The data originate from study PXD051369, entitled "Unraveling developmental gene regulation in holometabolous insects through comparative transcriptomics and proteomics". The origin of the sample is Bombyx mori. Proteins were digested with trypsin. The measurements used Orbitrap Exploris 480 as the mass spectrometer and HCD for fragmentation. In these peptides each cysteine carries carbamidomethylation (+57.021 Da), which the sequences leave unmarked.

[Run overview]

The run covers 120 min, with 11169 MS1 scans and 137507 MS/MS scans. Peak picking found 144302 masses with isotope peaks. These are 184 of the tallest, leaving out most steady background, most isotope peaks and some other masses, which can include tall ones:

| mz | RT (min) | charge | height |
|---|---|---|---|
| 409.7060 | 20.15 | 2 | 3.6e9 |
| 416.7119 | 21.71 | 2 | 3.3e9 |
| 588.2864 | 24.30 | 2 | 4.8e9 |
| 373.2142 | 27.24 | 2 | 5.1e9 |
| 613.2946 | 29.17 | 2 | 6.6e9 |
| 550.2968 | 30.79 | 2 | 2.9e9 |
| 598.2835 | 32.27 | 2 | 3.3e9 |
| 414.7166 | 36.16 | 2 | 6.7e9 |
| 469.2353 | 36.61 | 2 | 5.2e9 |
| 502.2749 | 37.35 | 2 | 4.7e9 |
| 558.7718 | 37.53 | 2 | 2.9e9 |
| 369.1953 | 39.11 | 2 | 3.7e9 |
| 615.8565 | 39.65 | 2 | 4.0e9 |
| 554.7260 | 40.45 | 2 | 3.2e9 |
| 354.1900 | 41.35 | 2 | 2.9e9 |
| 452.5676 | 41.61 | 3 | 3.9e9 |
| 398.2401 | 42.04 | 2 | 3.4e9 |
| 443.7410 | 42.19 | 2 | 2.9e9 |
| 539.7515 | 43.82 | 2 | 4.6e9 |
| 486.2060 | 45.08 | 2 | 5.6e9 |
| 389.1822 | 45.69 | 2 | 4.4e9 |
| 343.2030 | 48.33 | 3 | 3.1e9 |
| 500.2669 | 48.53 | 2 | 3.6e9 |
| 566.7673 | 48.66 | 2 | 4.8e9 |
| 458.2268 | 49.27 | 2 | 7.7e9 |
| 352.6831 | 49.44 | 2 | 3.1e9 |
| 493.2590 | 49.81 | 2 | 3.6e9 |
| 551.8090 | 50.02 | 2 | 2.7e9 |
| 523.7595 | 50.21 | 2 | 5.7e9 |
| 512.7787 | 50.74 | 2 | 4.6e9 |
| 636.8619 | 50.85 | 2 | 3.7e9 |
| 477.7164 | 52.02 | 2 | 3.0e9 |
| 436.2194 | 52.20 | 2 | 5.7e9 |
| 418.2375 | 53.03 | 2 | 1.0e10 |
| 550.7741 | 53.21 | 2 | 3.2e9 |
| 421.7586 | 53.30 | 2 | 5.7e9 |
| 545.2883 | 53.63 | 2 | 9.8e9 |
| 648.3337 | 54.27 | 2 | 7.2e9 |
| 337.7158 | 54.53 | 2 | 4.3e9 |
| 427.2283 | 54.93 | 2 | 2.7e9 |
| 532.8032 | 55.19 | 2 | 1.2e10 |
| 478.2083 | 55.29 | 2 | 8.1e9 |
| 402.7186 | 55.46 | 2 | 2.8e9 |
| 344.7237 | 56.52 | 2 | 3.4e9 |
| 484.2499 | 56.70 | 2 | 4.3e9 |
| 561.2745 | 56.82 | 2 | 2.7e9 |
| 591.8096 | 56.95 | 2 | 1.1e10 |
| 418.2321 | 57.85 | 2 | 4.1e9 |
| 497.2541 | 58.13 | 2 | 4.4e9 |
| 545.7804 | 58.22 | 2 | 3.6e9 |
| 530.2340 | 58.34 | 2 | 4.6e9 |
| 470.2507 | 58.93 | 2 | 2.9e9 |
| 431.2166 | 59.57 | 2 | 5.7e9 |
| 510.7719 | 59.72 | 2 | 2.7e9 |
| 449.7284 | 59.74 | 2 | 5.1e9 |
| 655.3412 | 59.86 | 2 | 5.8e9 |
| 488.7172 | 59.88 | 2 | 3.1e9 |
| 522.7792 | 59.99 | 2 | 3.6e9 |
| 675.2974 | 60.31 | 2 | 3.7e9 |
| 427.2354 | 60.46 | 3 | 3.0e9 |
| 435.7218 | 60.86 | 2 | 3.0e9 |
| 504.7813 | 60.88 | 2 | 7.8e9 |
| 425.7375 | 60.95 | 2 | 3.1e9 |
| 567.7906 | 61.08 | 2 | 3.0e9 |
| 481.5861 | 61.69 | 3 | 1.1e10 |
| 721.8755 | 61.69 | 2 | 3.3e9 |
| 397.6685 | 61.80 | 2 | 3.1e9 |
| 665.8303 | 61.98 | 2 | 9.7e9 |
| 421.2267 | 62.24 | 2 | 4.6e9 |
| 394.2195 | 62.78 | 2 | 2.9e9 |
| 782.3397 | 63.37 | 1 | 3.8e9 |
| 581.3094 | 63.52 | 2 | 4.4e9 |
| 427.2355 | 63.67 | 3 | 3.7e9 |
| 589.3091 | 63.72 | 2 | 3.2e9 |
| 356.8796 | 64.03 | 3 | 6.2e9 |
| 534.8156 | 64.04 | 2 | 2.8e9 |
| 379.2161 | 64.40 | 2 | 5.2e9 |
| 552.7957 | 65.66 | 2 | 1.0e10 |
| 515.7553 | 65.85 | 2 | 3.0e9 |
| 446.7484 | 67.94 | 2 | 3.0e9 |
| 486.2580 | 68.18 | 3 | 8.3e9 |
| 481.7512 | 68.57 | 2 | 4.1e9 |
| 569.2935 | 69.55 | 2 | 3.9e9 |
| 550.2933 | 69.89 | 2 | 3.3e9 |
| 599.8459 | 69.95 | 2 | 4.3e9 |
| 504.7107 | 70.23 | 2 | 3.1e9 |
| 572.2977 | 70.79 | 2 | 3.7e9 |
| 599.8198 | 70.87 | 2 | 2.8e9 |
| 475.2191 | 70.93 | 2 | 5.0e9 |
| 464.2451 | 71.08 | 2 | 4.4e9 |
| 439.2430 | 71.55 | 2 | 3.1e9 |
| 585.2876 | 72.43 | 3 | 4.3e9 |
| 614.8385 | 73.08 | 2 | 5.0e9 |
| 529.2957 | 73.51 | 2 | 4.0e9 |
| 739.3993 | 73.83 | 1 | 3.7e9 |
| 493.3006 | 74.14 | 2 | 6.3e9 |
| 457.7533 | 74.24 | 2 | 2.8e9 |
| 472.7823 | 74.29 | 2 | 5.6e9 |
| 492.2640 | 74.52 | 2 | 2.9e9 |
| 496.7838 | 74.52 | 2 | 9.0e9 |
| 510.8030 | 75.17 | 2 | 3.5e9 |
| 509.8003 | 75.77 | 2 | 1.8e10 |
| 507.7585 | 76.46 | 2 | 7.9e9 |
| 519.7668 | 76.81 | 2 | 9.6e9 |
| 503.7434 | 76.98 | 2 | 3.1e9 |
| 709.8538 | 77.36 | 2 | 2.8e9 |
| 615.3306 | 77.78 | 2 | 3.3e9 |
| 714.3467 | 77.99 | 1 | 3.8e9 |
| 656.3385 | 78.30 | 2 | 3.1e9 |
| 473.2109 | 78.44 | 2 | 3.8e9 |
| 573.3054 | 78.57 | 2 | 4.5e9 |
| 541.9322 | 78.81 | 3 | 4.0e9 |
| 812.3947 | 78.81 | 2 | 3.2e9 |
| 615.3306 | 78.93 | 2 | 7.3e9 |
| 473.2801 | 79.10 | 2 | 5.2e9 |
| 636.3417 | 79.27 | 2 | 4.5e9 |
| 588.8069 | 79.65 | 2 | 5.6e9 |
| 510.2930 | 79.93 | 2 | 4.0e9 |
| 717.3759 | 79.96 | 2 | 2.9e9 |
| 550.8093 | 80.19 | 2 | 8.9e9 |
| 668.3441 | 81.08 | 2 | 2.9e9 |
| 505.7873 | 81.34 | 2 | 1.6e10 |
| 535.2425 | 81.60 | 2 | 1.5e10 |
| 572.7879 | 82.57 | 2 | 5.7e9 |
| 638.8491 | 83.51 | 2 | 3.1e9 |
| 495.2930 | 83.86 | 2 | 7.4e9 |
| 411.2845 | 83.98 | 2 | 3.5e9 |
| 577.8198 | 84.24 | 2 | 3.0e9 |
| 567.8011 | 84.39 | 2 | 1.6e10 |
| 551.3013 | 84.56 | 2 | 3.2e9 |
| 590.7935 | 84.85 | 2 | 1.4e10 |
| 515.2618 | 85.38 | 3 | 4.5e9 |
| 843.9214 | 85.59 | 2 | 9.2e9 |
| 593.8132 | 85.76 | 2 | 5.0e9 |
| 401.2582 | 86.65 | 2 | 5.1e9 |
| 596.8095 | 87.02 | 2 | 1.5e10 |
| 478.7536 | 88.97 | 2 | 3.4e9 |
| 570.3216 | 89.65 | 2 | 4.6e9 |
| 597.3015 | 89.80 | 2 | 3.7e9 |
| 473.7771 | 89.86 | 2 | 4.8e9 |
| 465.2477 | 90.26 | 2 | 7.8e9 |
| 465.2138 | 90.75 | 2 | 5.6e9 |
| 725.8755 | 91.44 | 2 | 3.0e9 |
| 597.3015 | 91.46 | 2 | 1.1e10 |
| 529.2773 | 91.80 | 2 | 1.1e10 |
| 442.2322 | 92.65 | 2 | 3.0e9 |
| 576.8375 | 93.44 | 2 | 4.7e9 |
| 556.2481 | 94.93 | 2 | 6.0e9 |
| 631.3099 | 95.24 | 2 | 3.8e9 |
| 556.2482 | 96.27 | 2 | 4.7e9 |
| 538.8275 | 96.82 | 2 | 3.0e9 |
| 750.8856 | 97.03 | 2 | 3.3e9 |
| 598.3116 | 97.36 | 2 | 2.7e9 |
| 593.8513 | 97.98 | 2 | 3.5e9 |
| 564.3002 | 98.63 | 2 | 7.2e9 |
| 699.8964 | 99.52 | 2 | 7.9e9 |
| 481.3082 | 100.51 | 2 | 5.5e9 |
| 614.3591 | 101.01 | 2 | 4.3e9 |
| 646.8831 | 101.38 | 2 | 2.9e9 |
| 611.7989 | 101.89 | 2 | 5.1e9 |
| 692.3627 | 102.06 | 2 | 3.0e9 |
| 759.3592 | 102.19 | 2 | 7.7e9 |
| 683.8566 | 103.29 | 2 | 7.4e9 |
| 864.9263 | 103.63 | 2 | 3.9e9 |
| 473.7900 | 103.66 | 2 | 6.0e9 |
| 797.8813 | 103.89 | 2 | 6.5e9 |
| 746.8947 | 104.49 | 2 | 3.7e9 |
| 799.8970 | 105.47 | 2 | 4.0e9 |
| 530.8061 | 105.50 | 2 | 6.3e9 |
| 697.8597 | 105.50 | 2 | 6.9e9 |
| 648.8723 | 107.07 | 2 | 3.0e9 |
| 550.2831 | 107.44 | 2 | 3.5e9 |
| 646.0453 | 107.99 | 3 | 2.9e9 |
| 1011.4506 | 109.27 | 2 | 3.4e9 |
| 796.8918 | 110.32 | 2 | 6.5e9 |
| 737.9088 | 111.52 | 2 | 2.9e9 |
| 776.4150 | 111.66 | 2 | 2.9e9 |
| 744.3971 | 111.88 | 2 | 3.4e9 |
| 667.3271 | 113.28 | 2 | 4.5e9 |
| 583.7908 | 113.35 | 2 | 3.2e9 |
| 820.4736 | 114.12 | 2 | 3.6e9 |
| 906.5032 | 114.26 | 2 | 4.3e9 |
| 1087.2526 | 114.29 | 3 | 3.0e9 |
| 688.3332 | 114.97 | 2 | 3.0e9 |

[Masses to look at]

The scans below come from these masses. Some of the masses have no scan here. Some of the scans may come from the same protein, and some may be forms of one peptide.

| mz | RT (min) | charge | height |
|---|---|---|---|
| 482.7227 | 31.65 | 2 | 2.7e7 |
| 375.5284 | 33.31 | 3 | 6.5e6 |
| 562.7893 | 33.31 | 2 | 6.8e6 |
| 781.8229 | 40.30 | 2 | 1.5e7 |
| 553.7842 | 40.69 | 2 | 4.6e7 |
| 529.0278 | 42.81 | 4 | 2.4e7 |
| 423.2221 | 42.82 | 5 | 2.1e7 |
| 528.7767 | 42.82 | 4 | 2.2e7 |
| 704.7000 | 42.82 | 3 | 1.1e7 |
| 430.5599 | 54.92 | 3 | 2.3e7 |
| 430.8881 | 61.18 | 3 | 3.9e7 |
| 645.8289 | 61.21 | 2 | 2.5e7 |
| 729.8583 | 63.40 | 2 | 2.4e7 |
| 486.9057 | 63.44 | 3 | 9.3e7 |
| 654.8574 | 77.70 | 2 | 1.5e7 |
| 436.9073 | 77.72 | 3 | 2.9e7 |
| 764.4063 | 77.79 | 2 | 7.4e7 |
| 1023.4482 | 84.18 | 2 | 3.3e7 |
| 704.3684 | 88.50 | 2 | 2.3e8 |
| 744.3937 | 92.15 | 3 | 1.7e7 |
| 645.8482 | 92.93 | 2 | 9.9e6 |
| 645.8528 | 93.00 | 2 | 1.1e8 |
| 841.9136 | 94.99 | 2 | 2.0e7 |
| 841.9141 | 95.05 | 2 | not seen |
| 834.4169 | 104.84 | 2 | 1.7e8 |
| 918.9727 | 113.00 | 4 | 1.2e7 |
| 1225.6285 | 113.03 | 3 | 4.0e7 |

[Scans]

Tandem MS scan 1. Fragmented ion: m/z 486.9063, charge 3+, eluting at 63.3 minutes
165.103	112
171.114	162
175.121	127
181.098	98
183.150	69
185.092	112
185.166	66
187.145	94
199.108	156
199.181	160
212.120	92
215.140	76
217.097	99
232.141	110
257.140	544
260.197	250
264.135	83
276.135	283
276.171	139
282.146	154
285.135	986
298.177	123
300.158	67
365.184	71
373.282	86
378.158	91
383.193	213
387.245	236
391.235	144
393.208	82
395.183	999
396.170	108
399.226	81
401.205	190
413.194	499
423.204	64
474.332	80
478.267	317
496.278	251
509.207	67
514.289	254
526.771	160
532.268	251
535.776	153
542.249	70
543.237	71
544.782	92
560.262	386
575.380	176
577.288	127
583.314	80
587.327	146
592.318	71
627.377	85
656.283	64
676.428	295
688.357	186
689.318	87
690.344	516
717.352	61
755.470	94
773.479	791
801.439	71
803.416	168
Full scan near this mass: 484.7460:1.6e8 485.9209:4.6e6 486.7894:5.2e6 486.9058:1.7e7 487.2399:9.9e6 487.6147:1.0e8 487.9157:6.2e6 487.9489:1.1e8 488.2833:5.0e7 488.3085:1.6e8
Peptide call: FNEQHIPDSPFK
Match confidence: 0.90
From: Filamin-A (A0A8R2R4G3)
Annotation: 276.171 = y2-H2O; 391.235 = y3; 393.208 = y7-H2O²⁺; 478.267 = y4; 656.283 = b5; 690.344 = y6; 803.416 = y7

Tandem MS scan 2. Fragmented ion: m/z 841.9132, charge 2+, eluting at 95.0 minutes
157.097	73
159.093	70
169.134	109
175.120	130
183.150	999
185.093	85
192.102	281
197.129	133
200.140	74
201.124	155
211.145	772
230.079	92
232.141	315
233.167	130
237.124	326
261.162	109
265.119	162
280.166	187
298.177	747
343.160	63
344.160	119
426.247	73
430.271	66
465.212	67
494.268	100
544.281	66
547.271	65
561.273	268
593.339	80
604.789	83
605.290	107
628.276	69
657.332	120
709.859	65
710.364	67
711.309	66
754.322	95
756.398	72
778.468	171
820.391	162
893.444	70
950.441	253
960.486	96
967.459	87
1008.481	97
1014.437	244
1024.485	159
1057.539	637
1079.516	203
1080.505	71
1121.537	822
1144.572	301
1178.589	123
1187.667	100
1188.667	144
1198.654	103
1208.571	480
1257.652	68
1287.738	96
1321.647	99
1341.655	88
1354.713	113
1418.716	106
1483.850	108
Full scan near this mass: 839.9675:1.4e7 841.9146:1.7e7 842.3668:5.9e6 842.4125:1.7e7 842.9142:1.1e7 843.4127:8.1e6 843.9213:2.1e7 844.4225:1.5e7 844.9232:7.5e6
Peptide call: YTPLSPGFYYM[Oxidation]SIK
Match confidence: 0.99
From: Filamin-A (A0A8R2R4G3)
Annotation: 237.124 = a2; 265.119 = b2; 280.166 = internal PLS-H2O; 298.177 = internal PLS; 344.160 = b3-H2O; 430.271 = y4-CH4SO; 465.212 = internal PGFY; 494.268 = y4; 544.281 = b5-H2O; 561.273 = y9²⁺; 604.789 = y10²⁺; 605.290 = y10²⁺ M+1; 628.276 = internal PGFYY; 657.332 = y5; 709.859 = y12²⁺; 710.364 = y12²⁺ M+1; 756.398 = y6-CH4SO; 820.391 = y6; 950.441 = y7-NH3; 960.486 = y8-CH4SO; 967.459 = y7; 1008.481 = b9-H2O; 1024.485 = y8; 1057.539 = y9-CH4SO; 1121.537 = y9; 1144.572 = y10-CH4SO; 1208.571 = y10; 1257.652 = y11-CH4SO; 1321.647 = y11; 1354.713 = y12-CH4SO; 1418.716 = y12

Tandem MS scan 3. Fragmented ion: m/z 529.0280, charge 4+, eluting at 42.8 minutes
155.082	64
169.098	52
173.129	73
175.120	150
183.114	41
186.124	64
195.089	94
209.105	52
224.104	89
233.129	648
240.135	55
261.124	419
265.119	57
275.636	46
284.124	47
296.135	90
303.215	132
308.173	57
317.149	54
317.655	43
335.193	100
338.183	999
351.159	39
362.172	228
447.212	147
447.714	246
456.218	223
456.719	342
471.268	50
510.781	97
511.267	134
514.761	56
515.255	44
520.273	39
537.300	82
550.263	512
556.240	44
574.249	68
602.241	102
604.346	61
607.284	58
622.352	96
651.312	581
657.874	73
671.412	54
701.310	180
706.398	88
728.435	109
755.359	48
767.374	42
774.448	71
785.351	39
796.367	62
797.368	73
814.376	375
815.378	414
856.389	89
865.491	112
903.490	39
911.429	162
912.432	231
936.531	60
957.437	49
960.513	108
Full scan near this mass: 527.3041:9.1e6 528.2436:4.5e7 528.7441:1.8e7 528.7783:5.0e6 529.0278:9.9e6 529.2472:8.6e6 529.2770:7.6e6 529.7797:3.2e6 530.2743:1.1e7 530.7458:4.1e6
Peptide call: VGKDDADPAAVHAHGPGLGTVK via the M+1 peak
Match confidence: 0.90
From: Filamin-A (A0A8R2R4G3)
Annotation: 351.159 = b7²⁺; 471.268 = y15³⁺; 537.300 = y11²⁺; 622.352 = y13²⁺; 657.874 = y14²⁺; 671.412 = y7; 701.310 = b7; 706.398 = y15²⁺; 728.435 = y8; 865.491 = y9; 936.531 = y10

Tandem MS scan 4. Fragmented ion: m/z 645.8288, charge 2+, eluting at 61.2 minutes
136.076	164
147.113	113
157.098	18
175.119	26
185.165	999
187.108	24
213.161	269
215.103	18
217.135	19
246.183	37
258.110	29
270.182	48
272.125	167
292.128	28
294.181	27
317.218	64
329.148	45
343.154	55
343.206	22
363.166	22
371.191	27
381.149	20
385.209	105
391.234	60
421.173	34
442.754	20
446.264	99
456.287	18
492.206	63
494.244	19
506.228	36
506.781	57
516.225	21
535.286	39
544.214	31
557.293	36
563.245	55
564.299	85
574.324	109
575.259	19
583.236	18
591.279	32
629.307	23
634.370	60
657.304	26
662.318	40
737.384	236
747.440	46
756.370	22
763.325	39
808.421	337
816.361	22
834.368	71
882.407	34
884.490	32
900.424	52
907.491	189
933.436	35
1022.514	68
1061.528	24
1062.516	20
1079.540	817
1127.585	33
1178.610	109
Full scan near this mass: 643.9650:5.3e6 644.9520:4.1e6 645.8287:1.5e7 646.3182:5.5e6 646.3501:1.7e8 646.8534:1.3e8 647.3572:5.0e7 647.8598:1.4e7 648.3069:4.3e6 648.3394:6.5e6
Peptide call: YN[Deamidated]GAHIVGSPFK
Match confidence: 0.99
From: Filamin-A (A0A8R2R4G3)
Annotation: 136.076 = imm. Y; 147.113 = y1; 294.181 = y2; 329.148 = b6²⁺; 391.234 = y3; 442.754 = y8²⁺; 506.781 = y10²⁺; 535.286 = y5; 544.214 = b5; 564.299 = y11²⁺; 629.307 = a6; 657.304 = b6; 747.440 = y7; 756.370 = b7; 882.407 = b9-H2O; 884.490 = y8; 900.424 = b9; 1127.585 = y11

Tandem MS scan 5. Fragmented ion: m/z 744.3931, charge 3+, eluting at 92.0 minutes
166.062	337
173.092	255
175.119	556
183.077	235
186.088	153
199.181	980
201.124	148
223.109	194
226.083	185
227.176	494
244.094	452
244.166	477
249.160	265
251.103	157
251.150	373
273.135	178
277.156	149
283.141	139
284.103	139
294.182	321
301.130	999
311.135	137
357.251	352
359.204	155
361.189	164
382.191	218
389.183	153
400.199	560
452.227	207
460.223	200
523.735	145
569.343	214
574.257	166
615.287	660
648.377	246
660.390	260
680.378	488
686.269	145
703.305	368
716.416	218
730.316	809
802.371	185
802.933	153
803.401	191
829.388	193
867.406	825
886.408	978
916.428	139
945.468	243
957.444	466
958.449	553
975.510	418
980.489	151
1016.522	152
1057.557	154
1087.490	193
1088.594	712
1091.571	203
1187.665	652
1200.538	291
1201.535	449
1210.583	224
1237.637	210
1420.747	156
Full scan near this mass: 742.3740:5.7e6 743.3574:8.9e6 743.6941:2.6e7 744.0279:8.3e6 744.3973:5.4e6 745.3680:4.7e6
Peptide call: EAGAGQLAISLEGPSKAEIDFK
Match confidence: 0.60
Competing matches: anything else, probability 0.40
From: Filamin-A (A0A8R2R4G3), if the peptide is right
Annotation: 173.092 = a2; 183.077 = b2-H2O; 277.156 = y2-NH3; 294.182 = y2; 311.135 = b4-H2O; 802.933 = y15²⁺; 1016.522 = y9-H2O; 1091.571 = y10; 1420.747 = y13

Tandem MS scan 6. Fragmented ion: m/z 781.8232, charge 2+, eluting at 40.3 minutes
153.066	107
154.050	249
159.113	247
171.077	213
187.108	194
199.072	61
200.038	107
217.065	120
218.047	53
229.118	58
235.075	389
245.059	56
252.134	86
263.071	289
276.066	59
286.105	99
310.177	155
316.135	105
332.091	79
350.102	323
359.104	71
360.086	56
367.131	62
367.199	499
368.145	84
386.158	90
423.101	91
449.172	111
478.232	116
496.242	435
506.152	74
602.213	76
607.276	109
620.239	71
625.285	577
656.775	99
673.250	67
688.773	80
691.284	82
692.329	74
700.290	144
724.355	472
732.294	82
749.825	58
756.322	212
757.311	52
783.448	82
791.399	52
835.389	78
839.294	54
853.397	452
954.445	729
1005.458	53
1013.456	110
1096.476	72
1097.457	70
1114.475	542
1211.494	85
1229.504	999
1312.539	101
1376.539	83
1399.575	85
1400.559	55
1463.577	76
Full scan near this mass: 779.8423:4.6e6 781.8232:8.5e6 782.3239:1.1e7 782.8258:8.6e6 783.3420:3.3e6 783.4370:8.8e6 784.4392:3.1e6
Peptide call: VSM[Oxidation]DCTEVEEGYK
Match confidence: 0.99
From: Filamin-A (A0A8R2R4G3)
Annotation: 159.113 = a2; 187.108 = b2; 217.065 = internal SM[Oxidation]-H2O; 229.118 = internal EV; 235.075 = internal SM[Oxidation]; 263.071 = internal M[Oxidation]D; 276.066 = internal DC; 310.177 = y2; 316.135 = b3-H2O; 332.091 = internal SM[Oxidation]D-H2O; 350.102 = internal SM[Oxidation]D; 367.199 = y3; 423.101 = internal M[Oxidation]DC; 449.172 = b4; 478.232 = y4-H2O; 496.242 = y4; 607.276 = y5-H2O; 625.285 = y5; 656.775 = y11-CH4SO²⁺; 688.773 = y11²⁺; 700.290 = y12-CH4SO²⁺; 724.355 = y6; 732.294 = y12²⁺; 749.825 = precursor-CH4SO²⁺; 835.389 = y7-H2O; 839.294 = b7; 853.397 = y7; 954.445 = y8; 1096.476 = y9-H2O; 1097.457 = y9-NH3; 1114.475 = y9; 1211.494 = y10-H2O; 1229.504 = y10; 1312.539 = y11-CH4SO; 1376.539 = y11; 1399.575 = y12-CH4SO; 1463.577 = y12

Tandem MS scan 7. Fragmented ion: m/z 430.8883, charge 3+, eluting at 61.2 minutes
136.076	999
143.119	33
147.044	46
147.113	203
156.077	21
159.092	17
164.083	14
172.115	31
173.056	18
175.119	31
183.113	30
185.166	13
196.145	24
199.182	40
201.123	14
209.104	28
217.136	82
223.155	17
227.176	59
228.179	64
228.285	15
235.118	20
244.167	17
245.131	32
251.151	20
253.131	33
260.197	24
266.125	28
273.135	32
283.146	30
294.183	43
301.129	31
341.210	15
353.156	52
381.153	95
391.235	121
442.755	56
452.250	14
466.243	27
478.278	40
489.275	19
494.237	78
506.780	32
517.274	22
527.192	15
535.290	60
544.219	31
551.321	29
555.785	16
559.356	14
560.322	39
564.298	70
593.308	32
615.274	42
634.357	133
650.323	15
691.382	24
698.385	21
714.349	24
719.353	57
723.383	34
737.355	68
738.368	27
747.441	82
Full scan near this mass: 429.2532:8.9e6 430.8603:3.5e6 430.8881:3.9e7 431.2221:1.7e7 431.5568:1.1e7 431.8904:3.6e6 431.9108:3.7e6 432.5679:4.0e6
Same neutral mass as scan 4, at another charge and at about the same time. Shared peaks include scan 4's y1, y2, y3, y5, y7, y8²⁺, y10²⁺ and y11²⁺.
Peptide call: YN[Deamidated]GAHIVGSPFK
Match confidence: 0.99
From: Filamin-A (A0A8R2R4G3)
Annotation: 136.076 = imm. Y; 147.113 = y1; 173.056 = internal N[Deamidated]G; 209.104 = internal AH; 217.136 = internal PF-CO; 223.155 = internal HI-CO; 245.131 = internal PF; 251.151 = internal HI; 266.125 = internal GAH; 294.183 = y2; 381.153 = internal N[Deamidated]GAH; 391.235 = y3; 442.755 = y8²⁺; 478.278 = y9²⁺; 506.780 = y10²⁺; 517.274 = y5-H2O; 527.192 = b5-NH3; 535.290 = y5; 544.219 = b5; 555.785 = y11-NH3²⁺; 564.298 = y11²⁺; 634.357 = y6; 747.441 = y7

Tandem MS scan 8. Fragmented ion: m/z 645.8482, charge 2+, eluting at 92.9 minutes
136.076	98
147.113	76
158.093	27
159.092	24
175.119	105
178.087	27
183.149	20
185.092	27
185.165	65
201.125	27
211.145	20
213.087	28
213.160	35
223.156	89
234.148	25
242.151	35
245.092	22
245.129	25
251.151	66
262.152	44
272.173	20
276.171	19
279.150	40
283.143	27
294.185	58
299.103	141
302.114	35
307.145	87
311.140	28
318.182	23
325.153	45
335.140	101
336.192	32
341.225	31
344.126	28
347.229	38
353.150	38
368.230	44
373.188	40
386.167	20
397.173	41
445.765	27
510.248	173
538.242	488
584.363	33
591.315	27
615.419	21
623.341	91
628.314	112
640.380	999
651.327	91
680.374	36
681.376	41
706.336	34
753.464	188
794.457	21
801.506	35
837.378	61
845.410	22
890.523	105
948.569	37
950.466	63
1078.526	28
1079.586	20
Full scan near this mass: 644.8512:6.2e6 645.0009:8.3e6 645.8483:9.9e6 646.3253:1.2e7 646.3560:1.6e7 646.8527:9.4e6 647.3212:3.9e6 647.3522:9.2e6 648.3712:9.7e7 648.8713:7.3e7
Peptide call: FN[Ammonia-loss]GVHIPASPLR
Match confidence: 0.40
Competing matches: anything else, probability 0.60
From: Filamin-A (A0A8R2R4G3), if the peptide is right
Annotation: 158.093 = y1-NH3; 175.119 = y1; 183.149 = internal IP-CO; 185.092 = internal SP; 211.145 = internal IP; 223.156 = internal HI-CO; 245.092 = b2; 251.151 = internal HI; 302.114 = b3; 368.230 = y3-NH3; 445.765 = y8²⁺; 510.248 = a5; 538.242 = b5; 640.380 = y6; 651.327 = b6; 753.464 = y7; 890.523 = y8

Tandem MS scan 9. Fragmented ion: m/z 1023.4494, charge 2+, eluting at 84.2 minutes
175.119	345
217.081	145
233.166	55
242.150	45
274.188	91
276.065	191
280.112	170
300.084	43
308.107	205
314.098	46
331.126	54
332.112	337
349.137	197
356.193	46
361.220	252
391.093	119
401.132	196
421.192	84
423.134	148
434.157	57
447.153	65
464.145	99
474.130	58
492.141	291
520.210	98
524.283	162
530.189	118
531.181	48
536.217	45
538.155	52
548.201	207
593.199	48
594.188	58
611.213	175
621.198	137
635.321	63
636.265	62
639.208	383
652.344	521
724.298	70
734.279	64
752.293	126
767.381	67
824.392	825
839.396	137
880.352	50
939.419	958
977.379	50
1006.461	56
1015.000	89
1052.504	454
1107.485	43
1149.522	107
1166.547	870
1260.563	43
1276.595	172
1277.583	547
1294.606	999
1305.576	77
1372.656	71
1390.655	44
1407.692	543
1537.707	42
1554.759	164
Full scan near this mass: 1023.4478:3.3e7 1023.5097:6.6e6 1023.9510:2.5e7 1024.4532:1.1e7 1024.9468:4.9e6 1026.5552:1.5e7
Peptide call: TDDCFIQNIDGDQYSVR
Match confidence: 0.99
From: Filamin-A (A0A8R2R4G3)
Annotation: 175.119 = y1; 217.081 = b2; 242.150 = internal IQ; 274.188 = y2; 276.065 = internal DC; 280.112 = internal CF-CO; 308.107 = internal CF; 314.098 = b3-H2O; 332.112 = b3; 356.193 = internal IQN; 361.220 = y3; 391.093 = internal DDC; 421.192 = internal CFI; 423.134 = internal DCF; 464.145 = a4; 474.130 = b4-H2O; 492.141 = b4; 524.283 = y4; 536.217 = internal DCFI; 611.213 = a5; 621.198 = b5-H2O; 635.321 = y5-NH3; 639.208 = b5; 652.344 = y5; 724.298 = a6; 734.279 = b6-H2O; 752.293 = b6; 824.392 = y7; 880.352 = b7; 939.419 = y8; 1052.504 = y9; 1107.485 = b9; 1149.522 = y10-NH3; 1166.547 = y10; 1276.595 = y11-H2O; 1277.583 = y11-NH3; 1294.606 = y11; 1390.655 = y12-NH3; 1407.692 = y12; 1554.759 = y13

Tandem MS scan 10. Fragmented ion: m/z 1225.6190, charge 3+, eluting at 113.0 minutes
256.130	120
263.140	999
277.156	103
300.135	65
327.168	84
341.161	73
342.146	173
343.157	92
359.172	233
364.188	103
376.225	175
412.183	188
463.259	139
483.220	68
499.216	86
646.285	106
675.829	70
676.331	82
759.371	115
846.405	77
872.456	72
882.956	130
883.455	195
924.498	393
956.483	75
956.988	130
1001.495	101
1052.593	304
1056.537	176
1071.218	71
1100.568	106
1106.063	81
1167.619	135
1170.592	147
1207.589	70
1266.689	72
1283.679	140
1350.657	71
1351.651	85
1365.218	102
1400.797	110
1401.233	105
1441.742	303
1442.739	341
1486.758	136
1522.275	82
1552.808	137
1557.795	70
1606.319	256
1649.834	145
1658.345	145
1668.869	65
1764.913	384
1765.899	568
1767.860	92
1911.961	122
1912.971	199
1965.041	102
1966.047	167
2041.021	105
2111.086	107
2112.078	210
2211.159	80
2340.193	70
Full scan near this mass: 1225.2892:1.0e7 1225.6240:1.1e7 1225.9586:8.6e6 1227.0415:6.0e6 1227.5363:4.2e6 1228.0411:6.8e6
Peptide call: VYISPAAGDAYLLEVAQ[Deamidated]FPDSAQVDKPTQFYIR via the M+1 peak
Match confidence: 0.90
From: Filamin-A (A0A8R2R4G3)
Annotation: 256.130 = internal SPA; 263.140 = b2; 277.156 = internal YI; 327.168 = internal PTQ; 364.188 = internal YIS; 376.225 = b3; 463.259 = b4; 499.216 = internal PDSAQ; 882.956 = y15²⁺; 883.455 = y15²⁺ M+1; 924.498 = y7; 956.483 = y16²⁺; 956.988 = y16²⁺ M+1; 1052.593 = y8; 1056.537 = y18²⁺; 1106.063 = y19²⁺; 1167.619 = y9; 1170.592 = y20²⁺; 1266.689 = y10; 1283.679 = y22²⁺; 1365.218 = y23²⁺; 1486.758 = y26²⁺; 1522.275 = y27²⁺; 1552.808 = y13; 1557.795 = y28²⁺; 1606.319 = y29²⁺; 1649.834 = y30²⁺; 1764.913 = y15; 1911.961 = y16; 1912.971 = y16 M+1; 2041.021 = y17; 2112.078 = y18; 2211.159 = y19; 2340.193 = y20

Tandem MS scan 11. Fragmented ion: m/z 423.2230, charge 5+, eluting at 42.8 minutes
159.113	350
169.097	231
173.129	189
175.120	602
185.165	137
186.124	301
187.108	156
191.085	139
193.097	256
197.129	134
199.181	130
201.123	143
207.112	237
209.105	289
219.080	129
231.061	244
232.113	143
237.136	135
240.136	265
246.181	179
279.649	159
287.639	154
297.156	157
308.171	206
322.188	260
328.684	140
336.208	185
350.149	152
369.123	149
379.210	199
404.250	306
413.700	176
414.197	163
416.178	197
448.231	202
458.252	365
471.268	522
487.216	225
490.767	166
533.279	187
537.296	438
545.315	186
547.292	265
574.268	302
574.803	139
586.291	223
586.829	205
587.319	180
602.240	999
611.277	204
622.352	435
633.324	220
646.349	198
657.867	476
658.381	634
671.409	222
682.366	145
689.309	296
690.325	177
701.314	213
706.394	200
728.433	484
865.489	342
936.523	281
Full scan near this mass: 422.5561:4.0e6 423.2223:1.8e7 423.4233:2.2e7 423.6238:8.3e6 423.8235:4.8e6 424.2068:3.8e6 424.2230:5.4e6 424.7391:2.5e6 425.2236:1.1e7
Peptide call: VGKDDADPAAVHAHGPGLGTVK
Match confidence: 0.99
From: Filamin-A (A0A8R2R4G3)
Annotation: 240.136 = internal PAA; 246.181 = y2; 308.171 = internal AVH; 336.208 = y7²⁺; 379.210 = internal AAVH; 404.250 = y4; 416.178 = internal GKDD; 471.268 = y15³⁺; 533.279 = y17³⁺; 537.296 = y11²⁺; 586.829 = y12²⁺; 622.352 = y13²⁺; 657.867 = y14²⁺; 671.409 = y7; 701.314 = b7; 706.394 = y15²⁺; 728.433 = y8; 865.489 = y9; 936.523 = y10

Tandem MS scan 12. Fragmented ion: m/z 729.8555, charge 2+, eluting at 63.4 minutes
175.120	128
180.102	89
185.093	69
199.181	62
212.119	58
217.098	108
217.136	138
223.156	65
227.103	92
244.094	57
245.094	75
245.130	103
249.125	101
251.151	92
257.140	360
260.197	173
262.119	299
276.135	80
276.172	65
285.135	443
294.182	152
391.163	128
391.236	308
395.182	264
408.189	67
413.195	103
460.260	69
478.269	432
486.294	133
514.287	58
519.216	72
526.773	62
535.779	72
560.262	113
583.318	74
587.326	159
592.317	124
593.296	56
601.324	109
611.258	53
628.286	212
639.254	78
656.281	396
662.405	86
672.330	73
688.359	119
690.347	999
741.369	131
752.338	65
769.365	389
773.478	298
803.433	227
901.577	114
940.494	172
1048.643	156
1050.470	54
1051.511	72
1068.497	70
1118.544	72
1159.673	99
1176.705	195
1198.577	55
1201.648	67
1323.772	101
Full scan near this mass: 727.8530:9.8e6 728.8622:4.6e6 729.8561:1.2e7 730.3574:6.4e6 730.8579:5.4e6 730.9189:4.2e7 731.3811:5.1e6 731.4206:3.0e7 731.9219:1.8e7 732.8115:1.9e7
Same neutral mass as scan 1, at another charge and at about the same time. The peaks in common include scan 1's b5, y3, y4, y6 and y7.
Peptide call: FNEQHIPDSPFK
Match confidence: 0.99
From: Filamin-A (A0A8R2R4G3)
Annotation: 185.093 = internal SP; 217.136 = internal PF-CO; 223.156 = internal HI-CO; 244.094 = internal NE; 245.094 = b2-NH3; 245.130 = internal PF; 251.151 = internal HI; 262.119 = b2; 276.172 = y2-H2O; 294.182 = y2; 391.163 = b3; 391.236 = y3; 460.260 = y4-H2O; 478.269 = y4; 519.216 = b4; 593.296 = y5; 628.286 = a5; 639.254 = b5-NH3; 656.281 = b5; 672.330 = y6-H2O; 690.347 = y6; 741.369 = a6; 752.338 = b6-NH3; 769.365 = b6; 803.433 = y7; 940.494 = y8; 1050.470 = b9-H2O; 1051.511 = y9-NH3

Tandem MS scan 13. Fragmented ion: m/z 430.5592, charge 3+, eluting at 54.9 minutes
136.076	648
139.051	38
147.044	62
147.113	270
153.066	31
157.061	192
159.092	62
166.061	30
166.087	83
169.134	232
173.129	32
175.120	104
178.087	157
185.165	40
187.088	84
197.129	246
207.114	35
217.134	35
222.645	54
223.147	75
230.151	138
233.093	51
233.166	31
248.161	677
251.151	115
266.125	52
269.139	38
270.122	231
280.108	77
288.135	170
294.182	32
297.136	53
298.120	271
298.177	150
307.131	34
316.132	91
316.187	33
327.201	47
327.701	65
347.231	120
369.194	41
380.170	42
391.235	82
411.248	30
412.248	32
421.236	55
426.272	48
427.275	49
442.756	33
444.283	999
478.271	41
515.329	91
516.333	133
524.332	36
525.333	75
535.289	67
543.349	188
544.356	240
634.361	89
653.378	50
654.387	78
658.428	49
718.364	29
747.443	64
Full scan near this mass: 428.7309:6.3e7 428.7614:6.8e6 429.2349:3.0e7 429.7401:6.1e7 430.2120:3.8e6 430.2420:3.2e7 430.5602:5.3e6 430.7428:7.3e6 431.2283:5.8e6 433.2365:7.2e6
Compared with scan 4, this peptide measures about 0.99 Da lighter. Recurring here: that scan's y1, y2, y3, y5, y7 and y8²⁺.
Peptide call: YNGAHIVGSPFK
Match confidence: 0.99
From: Filamin-A (A0A8R2R4G3)
Annotation: 136.076 = imm. Y; 147.113 = y1; 294.182 = y2; 369.194 = b7-H2O²⁺; 391.235 = y3; 442.756 = y8²⁺; 478.271 = y4; 535.289 = y5; 634.361 = y6; 747.443 = y7

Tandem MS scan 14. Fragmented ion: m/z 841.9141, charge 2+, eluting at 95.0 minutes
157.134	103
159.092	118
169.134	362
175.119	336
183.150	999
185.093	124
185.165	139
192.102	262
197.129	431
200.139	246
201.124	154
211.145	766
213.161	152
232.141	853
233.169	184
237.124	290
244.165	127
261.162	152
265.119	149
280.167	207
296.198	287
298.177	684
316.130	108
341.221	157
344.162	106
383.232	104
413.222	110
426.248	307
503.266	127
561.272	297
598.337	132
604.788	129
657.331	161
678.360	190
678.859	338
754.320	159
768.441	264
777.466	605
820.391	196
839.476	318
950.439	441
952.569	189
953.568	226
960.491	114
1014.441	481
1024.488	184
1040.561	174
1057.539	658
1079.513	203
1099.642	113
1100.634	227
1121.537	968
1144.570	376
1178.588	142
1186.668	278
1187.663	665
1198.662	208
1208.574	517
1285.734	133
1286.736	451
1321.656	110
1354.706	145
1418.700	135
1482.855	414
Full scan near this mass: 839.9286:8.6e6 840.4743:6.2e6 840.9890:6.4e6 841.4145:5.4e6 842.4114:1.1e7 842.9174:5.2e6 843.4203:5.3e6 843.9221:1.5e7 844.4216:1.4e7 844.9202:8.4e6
The same precursor as scan 2 and at about the same time. The peaks in common include scan 2's y6, y8, y9, y9²⁺, y10, y10²⁺, y11 and y12.
Peptide call: YTPLSPGFYYM[Oxidation]SIK
Match confidence: 0.99
From: Filamin-A (A0A8R2R4G3)
Annotation: 237.124 = a2; 265.119 = b2; 344.162 = b3-H2O; 561.272 = y9²⁺; 604.788 = y10²⁺; 657.331 = y5; 820.391 = y6; 950.439 = y7-NH3; 960.491 = y8-CH4SO; 1024.488 = y8; 1057.539 = y9-CH4SO; 1121.537 = y9; 1144.570 = y10-CH4SO; 1208.574 = y10; 1321.656 = y11; 1354.706 = y12-CH4SO; 1418.700 = y12

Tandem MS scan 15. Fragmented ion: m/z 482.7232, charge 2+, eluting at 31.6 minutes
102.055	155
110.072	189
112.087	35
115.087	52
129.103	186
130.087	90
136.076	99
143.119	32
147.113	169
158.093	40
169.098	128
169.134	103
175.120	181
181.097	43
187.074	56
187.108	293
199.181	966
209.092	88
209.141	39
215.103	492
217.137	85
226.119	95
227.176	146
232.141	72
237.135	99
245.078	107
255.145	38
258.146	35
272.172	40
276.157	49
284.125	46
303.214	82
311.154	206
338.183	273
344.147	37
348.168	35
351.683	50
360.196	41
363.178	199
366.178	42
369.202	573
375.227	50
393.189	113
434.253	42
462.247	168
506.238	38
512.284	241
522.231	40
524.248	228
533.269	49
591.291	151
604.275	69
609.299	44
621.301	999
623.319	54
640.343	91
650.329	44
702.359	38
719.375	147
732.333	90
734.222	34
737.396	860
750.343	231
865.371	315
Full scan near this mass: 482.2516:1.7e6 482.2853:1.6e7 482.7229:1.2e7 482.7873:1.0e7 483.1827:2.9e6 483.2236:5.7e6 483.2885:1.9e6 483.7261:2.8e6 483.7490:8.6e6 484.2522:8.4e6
Peptide call: VDEPGEYR
Match confidence: 0.99
From: Filamin-A (A0A8R2R4G3)
Annotation: 102.055 = imm. E; 112.087 = imm. R-NH3; 136.076 = imm. Y; 158.093 = y1-NH3; 175.120 = y1; 187.108 = a2; 215.103 = b2; 284.125 = internal EPG; 311.154 = y5²⁺; 338.183 = y2; 344.147 = b3; 506.238 = y4-H2O; 524.248 = y4; 604.275 = y5-NH3; 621.301 = y5; 732.333 = y6-H2O; 750.343 = y6; 865.371 = y7

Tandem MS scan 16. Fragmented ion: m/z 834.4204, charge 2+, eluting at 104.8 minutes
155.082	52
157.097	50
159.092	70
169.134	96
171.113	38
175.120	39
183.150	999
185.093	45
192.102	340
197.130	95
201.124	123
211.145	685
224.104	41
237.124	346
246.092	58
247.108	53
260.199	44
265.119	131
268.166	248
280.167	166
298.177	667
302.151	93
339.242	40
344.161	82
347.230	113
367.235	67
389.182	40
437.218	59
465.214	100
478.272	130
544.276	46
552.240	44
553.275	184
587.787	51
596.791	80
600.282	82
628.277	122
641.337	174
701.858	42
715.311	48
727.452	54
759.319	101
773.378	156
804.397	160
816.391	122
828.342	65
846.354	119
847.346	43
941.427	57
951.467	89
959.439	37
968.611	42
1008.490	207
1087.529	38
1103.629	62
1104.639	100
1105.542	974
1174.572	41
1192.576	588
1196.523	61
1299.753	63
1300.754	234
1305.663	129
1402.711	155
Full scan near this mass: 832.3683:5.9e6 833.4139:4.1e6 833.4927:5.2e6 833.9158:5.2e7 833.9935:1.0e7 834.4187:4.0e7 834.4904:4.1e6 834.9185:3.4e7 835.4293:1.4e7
Peptide call: YTPLSPGFYYMSIK via the M+1 peak
Match confidence: 0.99
From: Filamin-A (A0A8R2R4G3)
Annotation: 237.124 = a2; 247.108 = b2-H2O; 260.199 = y2; 265.119 = b2; 280.167 = internal PLS-H2O; 298.177 = internal PLS; 302.151 = internal PGF; 344.161 = b3-H2O; 347.230 = y3; 389.182 = internal SPGF; 465.214 = internal PGFY; 478.272 = y4; 544.276 = b5-H2O; 553.275 = y9²⁺; 587.787 = y10-H2O²⁺; 596.791 = y10²⁺; 628.277 = internal PGFYY; 641.337 = y5; 701.858 = y12²⁺; 759.319 = internal PGFYYM; 804.397 = y6; 951.467 = y7; 1008.490 = y8; 1087.529 = y9-H2O; 1105.542 = y9; 1174.572 = y10-H2O; 1192.576 = y10; 1305.663 = y11; 1402.711 = y12

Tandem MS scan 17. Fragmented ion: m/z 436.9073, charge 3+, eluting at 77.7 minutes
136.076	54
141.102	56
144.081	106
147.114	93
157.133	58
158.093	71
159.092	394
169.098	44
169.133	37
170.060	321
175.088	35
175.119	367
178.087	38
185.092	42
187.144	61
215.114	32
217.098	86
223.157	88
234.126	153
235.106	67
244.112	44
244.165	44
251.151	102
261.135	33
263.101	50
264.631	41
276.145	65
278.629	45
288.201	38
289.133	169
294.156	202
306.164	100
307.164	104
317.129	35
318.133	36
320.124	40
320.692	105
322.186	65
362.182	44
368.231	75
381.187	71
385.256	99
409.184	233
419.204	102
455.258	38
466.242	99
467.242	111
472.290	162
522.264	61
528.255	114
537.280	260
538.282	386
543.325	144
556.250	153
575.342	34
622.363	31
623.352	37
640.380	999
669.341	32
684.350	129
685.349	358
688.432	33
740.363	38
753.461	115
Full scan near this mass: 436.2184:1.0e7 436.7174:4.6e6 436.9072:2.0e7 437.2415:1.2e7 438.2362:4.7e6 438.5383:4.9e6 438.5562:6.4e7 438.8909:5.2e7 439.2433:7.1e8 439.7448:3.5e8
Peptide call: FN[Deamidated]GVHIPASPLR
Match confidence: 0.98
From: Filamin-A (A0A8R2R4G3)
Annotation: 158.093 = y1-NH3; 175.119 = y1; 235.106 = a2; 263.101 = b2; 278.629 = b5²⁺; 288.201 = y2; 294.156 = internal GVH; 320.124 = b3; 320.692 = y6²⁺; 368.231 = y3-NH3; 385.256 = y3; 409.184 = internal N[Deamidated]GVH; 455.258 = y4-NH3; 472.290 = y4; 528.255 = a5; 543.325 = y5; 556.250 = b5; 622.363 = y6-H2O; 623.352 = y6-NH3; 640.380 = y6; 669.341 = b6; 753.461 = y7

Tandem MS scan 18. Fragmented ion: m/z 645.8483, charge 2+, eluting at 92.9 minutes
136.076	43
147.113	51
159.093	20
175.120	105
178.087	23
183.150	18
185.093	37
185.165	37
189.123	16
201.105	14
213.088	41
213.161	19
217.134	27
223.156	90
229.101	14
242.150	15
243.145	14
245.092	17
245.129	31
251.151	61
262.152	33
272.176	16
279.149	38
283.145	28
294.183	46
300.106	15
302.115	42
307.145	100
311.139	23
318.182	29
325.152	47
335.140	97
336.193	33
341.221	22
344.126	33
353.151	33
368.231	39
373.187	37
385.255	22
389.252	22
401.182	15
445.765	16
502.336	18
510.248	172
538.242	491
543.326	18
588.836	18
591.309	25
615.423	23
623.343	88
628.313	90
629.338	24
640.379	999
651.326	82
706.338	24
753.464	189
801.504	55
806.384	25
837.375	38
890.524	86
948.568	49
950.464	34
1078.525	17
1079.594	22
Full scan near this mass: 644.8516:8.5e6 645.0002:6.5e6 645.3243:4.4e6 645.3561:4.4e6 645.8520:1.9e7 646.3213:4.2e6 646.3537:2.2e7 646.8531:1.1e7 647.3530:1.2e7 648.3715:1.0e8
Peptide call: FN[Ammonia-loss]GVHIPASPLR
Match confidence: 0.40
Competing matches: anything else, probability 0.60
From: Filamin-A (A0A8R2R4G3), if the peptide is right
Annotation: 175.120 = y1; 185.093 = internal SP; 223.156 = internal HI-CO; 245.092 = b2; 251.151 = internal HI; 302.115 = b3; 368.231 = y3-NH3; 373.187 = a4; 385.255 = y3; 401.182 = b4; 445.765 = y8²⁺; 510.248 = a5; 538.242 = b5; 543.326 = y5; 640.379 = y6; 651.326 = b6; 753.464 = y7; 890.524 = y8

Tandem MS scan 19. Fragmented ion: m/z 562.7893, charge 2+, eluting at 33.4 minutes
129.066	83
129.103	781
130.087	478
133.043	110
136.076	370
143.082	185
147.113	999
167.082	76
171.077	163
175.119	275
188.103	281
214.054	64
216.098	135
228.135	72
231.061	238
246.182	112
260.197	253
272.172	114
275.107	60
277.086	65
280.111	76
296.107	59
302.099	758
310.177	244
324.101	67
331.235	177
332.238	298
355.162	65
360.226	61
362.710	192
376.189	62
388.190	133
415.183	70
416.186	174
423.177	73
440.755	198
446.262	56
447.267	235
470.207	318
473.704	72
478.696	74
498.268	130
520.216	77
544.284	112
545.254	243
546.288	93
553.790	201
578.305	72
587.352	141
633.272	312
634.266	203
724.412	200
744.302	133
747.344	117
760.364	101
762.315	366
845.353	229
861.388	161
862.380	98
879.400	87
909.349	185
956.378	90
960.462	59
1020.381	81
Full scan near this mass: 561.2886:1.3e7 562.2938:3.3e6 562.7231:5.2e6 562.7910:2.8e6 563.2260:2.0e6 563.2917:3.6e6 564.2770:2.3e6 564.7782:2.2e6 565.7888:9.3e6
Peptide call: EN[Deamidated]GVHNINVK
Match confidence: 0.99
From: Filamin-A (A0A8R2R4G3)
Annotation: 129.103 = y1-H2O; 130.087 = y1-NH3; 147.113 = y1; 246.182 = y2; 302.099 = b3; 360.226 = y3; 362.710 = y6²⁺; 440.755 = y8²⁺; 498.268 = y9²⁺; 520.216 = b5-H2O; 553.790 = precursor-H2O²⁺; 587.352 = y5; 634.266 = b6-H2O; 724.412 = y6; 747.344 = b7-H2O; 861.388 = b8-H2O; 879.400 = b8; 960.462 = b9-H2O

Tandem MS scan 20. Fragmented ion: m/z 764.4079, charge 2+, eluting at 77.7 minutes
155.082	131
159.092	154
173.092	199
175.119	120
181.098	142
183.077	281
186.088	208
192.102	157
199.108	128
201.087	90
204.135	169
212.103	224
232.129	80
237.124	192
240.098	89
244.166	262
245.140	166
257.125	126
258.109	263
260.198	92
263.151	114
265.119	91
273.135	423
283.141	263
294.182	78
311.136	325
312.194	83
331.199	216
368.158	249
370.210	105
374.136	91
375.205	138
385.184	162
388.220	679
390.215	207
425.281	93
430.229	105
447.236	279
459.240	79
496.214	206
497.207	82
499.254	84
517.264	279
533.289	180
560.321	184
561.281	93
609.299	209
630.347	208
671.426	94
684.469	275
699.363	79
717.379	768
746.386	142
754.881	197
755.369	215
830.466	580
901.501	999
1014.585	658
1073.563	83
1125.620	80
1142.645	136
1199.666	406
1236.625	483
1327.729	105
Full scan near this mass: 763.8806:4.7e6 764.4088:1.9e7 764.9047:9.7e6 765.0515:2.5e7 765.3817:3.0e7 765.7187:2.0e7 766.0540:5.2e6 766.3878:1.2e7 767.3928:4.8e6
Peptide call: EAGAGQLAISLEGPSK
Match confidence: 0.99
From: Filamin-A (A0A8R2R4G3)
Annotation: 155.082 = internal GP; 173.092 = a2; 183.077 = b2-H2O; 186.088 = internal GQ; 201.087 = b2; 240.098 = b3-H2O; 257.125 = internal AGQ; 258.109 = b3; 311.136 = b4-H2O; 331.199 = y3; 368.158 = b5-H2O; 370.210 = y4-H2O; 388.220 = y4; 496.214 = b6-H2O; 499.254 = y5-H2O; 517.264 = y5; 609.299 = b7-H2O; 630.347 = y6; 699.363 = y7-H2O; 717.379 = y7; 830.466 = y8; 901.501 = y9; 1014.585 = y10; 1125.620 = y11-NH3; 1142.645 = y11; 1199.666 = y12; 1327.729 = y14

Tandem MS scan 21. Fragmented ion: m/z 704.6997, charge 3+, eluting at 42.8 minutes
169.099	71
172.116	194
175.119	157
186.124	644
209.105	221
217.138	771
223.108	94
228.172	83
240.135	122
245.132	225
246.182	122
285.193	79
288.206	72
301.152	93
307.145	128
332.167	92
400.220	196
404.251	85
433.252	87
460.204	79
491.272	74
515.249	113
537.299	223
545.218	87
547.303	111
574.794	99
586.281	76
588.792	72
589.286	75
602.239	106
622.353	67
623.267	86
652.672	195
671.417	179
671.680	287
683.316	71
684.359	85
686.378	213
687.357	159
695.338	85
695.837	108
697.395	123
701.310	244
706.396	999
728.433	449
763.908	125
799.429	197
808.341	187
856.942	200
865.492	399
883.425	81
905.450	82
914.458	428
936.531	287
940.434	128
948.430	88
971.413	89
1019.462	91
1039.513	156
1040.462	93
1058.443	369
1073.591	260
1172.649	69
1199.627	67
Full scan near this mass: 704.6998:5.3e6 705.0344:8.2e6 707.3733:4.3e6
The same neutral mass as scan 11, in a different charge state and at about the same time. Shared peaks include that scan's y4, y7, y8, y9, y10, y11²⁺, y13²⁺ and y15²⁺.
Peptide call: VGKDDADPAAVHAHGPGLGTVK
Match confidence: 0.99
From: Filamin-A (A0A8R2R4G3)
Annotation: 169.099 = internal PA; 186.124 = internal GK; 209.105 = internal HA; 228.172 = y2-H2O; 240.135 = internal PAA; 246.182 = y2; 285.193 = b3; 301.152 = internal GKD; 400.220 = b4; 404.251 = y4; 433.252 = y9²⁺; 515.249 = b5; 537.299 = y11²⁺; 547.303 = internal PAAVHA; 586.281 = b6; 588.792 = b12²⁺; 622.353 = y13²⁺; 652.672 = y20³⁺; 671.417 = y7; 671.680 = y21³⁺; 697.395 = y15-H2O²⁺; 701.310 = b7; 706.396 = y15²⁺; 728.433 = y8; 763.908 = y16²⁺; 799.429 = y17²⁺; 856.942 = y18²⁺; 865.492 = y9; 883.425 = b19²⁺; 905.450 = y19-H2O²⁺; 914.458 = y19²⁺; 936.531 = y10; 940.434 = b10; 1039.513 = b11; 1073.591 = y11; 1172.649 = y12

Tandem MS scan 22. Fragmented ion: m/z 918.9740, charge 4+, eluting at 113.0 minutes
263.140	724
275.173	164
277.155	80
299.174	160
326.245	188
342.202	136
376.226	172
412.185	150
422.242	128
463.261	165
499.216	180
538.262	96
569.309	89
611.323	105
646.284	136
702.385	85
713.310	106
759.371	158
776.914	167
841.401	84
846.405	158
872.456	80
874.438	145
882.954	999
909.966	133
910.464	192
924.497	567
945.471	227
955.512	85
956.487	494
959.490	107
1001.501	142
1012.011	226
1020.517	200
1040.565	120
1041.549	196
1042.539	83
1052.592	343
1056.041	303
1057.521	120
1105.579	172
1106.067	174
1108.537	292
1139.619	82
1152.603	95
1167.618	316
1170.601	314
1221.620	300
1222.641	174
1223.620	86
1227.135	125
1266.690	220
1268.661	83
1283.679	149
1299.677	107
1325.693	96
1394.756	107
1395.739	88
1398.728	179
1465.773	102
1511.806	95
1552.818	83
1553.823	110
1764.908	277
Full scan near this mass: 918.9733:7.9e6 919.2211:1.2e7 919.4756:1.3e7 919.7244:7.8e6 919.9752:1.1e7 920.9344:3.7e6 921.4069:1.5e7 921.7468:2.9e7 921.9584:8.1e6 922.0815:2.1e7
Peptide call: VYISPAAGDAYLLEVAQFPDSAQVDKPTQFYIR
Match confidence: 0.99
From: Filamin-A (A0A8R2R4G3)
Annotation: 263.140 = b2; 277.155 = internal YI; 299.174 = internal VAQ; 342.202 = internal LEV; 376.226 = b3; 412.185 = internal PAAGD; 463.261 = b4; 499.216 = internal PDSAQ; 702.385 = b7; 776.914 = y13²⁺; 874.438 = b9; 882.954 = y15²⁺; 924.497 = y7; 945.471 = b10; 956.487 = y16²⁺; 1012.011 = y17-NH3²⁺; 1020.517 = y17²⁺; 1052.592 = y8; 1056.041 = y18²⁺; 1105.579 = y19²⁺; 1108.537 = b11; 1167.618 = y9; 1221.620 = b12; 1266.690 = y10; 1394.756 = y11; 1465.773 = y12; 1552.818 = y13; 1553.823 = y13 M+1; 1764.908 = y15

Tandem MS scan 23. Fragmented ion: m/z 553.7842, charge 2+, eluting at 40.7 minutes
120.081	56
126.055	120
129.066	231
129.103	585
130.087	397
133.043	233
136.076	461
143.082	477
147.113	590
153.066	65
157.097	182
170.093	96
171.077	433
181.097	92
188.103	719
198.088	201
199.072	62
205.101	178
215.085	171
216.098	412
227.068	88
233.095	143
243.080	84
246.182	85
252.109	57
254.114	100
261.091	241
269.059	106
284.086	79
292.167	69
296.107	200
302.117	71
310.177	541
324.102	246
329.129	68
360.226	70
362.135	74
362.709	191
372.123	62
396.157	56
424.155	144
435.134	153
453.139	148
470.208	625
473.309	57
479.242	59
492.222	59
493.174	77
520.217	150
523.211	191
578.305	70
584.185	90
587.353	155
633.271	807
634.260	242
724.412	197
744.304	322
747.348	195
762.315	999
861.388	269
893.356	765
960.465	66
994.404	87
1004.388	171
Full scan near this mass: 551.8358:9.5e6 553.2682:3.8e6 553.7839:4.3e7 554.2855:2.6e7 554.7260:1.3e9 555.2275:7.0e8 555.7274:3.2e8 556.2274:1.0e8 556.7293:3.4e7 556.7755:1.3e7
Relative to scan 19, the neutral mass is about 18.01 Da lighter. Shared peaks include that scan's y1, y2, y3, y5, y6 and y6²⁺. Moved by the same mass: that scan's b3 to 284.086, b8 to 861.388.
Peptide call: EN[Ammonia-loss]GVHNINVK
Match confidence: 0.70
Competing matches: anything else, probability 0.30
From: Filamin-A (A0A8R2R4G3), if the peptide is right
Annotation: 129.103 = y1-H2O; 130.087 = y1-NH3; 147.113 = y1; 199.072 = a2; 227.068 = b2; 246.182 = y2; 284.086 = b3; 360.226 = y3; 362.709 = y6²⁺; 473.309 = y4; 492.222 = a5; 520.217 = b5; 587.353 = y5; 634.260 = b6; 724.412 = y6; 747.348 = b7; 861.388 = b8; 960.465 = b9

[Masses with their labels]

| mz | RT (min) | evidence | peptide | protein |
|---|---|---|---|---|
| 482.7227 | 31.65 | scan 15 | VDEPGEYR | Filamin-A (A0A8R2R4G3) |
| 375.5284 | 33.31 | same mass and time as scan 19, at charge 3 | EN[Deamidated]GVHNINVK | Filamin-A (A0A8R2R4G3) |
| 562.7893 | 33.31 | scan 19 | EN[Deamidated]GVHNINVK | Filamin-A (A0A8R2R4G3) |
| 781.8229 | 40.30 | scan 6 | VSM[Oxidation]DCTEVEEGYK | Filamin-A (A0A8R2R4G3) |
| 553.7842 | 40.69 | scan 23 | EN[Ammonia-loss]GVHNINVK (uncertain) | Filamin-A (A0A8R2R4G3), if the peptide is right |
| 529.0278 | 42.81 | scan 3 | VGKDDADPAAVHAHGPGLGTVK via the M+1 peak | Filamin-A (A0A8R2R4G3) |
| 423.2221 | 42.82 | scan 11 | VGKDDADPAAVHAHGPGLGTVK | Filamin-A (A0A8R2R4G3) |
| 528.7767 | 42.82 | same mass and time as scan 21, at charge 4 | VGKDDADPAAVHAHGPGLGTVK | Filamin-A (A0A8R2R4G3) |
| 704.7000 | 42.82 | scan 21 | VGKDDADPAAVHAHGPGLGTVK | Filamin-A (A0A8R2R4G3) |
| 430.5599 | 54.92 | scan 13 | YNGAHIVGSPFK | Filamin-A (A0A8R2R4G3) |
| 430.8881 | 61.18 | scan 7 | YN[Deamidated]GAHIVGSPFK | Filamin-A (A0A8R2R4G3) |
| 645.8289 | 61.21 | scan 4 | YN[Deamidated]GAHIVGSPFK | Filamin-A (A0A8R2R4G3) |
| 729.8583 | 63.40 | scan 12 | FNEQHIPDSPFK | Filamin-A (A0A8R2R4G3) |
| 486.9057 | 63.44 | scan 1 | FNEQHIPDSPFK | Filamin-A (A0A8R2R4G3) |
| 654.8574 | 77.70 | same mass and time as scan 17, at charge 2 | FN[Deamidated]GVHIPASPLR | Filamin-A (A0A8R2R4G3) |
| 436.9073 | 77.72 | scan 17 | FN[Deamidated]GVHIPASPLR | Filamin-A (A0A8R2R4G3) |
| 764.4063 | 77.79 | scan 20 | EAGAGQLAISLEGPSK | Filamin-A (A0A8R2R4G3) |
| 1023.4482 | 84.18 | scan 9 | TDDCFIQNIDGDQYSVR | Filamin-A (A0A8R2R4G3) |
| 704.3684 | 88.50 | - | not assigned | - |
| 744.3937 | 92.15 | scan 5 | EAGAGQLAISLEGPSKAEIDFK (uncertain) | Filamin-A (A0A8R2R4G3), if the peptide is right |
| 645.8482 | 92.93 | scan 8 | FN[Ammonia-loss]GVHIPASPLR (only a guess) | Filamin-A (A0A8R2R4G3), if the peptide is right |
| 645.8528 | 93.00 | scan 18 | FN[Ammonia-loss]GVHIPASPLR (only a guess) | Filamin-A (A0A8R2R4G3), if the peptide is right |
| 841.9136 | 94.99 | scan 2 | YTPLSPGFYYM[Oxidation]SIK | Filamin-A (A0A8R2R4G3) |
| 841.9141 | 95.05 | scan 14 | YTPLSPGFYYM[Oxidation]SIK | Filamin-A (A0A8R2R4G3) |
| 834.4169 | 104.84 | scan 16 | YTPLSPGFYYMSIK via the M+1 peak | Filamin-A (A0A8R2R4G3) |
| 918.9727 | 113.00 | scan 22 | VYISPAAGDAYLLEVAQFPDSAQVDKPTQFYIR | Filamin-A (A0A8R2R4G3) |
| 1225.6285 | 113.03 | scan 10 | VYISPAAGDAYLLEVAQ[Deamidated]FPDSAQVDKPTQFYIR via the M+1 peak | Filamin-A (A0A8R2R4G3) |

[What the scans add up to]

- Scans 1, 2, 3, 4, 6, 7, 9, 10, 11, 12, 13, 14, 15, 16, 17, 19, 20, 21 and 22: 11 peptides of Filamin-A (A0A8R2R4G3). These scans cover residues 545-560, 579-586, 591-635, 654-670, 675-696, 699-720, 749-761 and 764-789 of its 923 residues. Scans 5, 8, 18 and 23 may belong here too.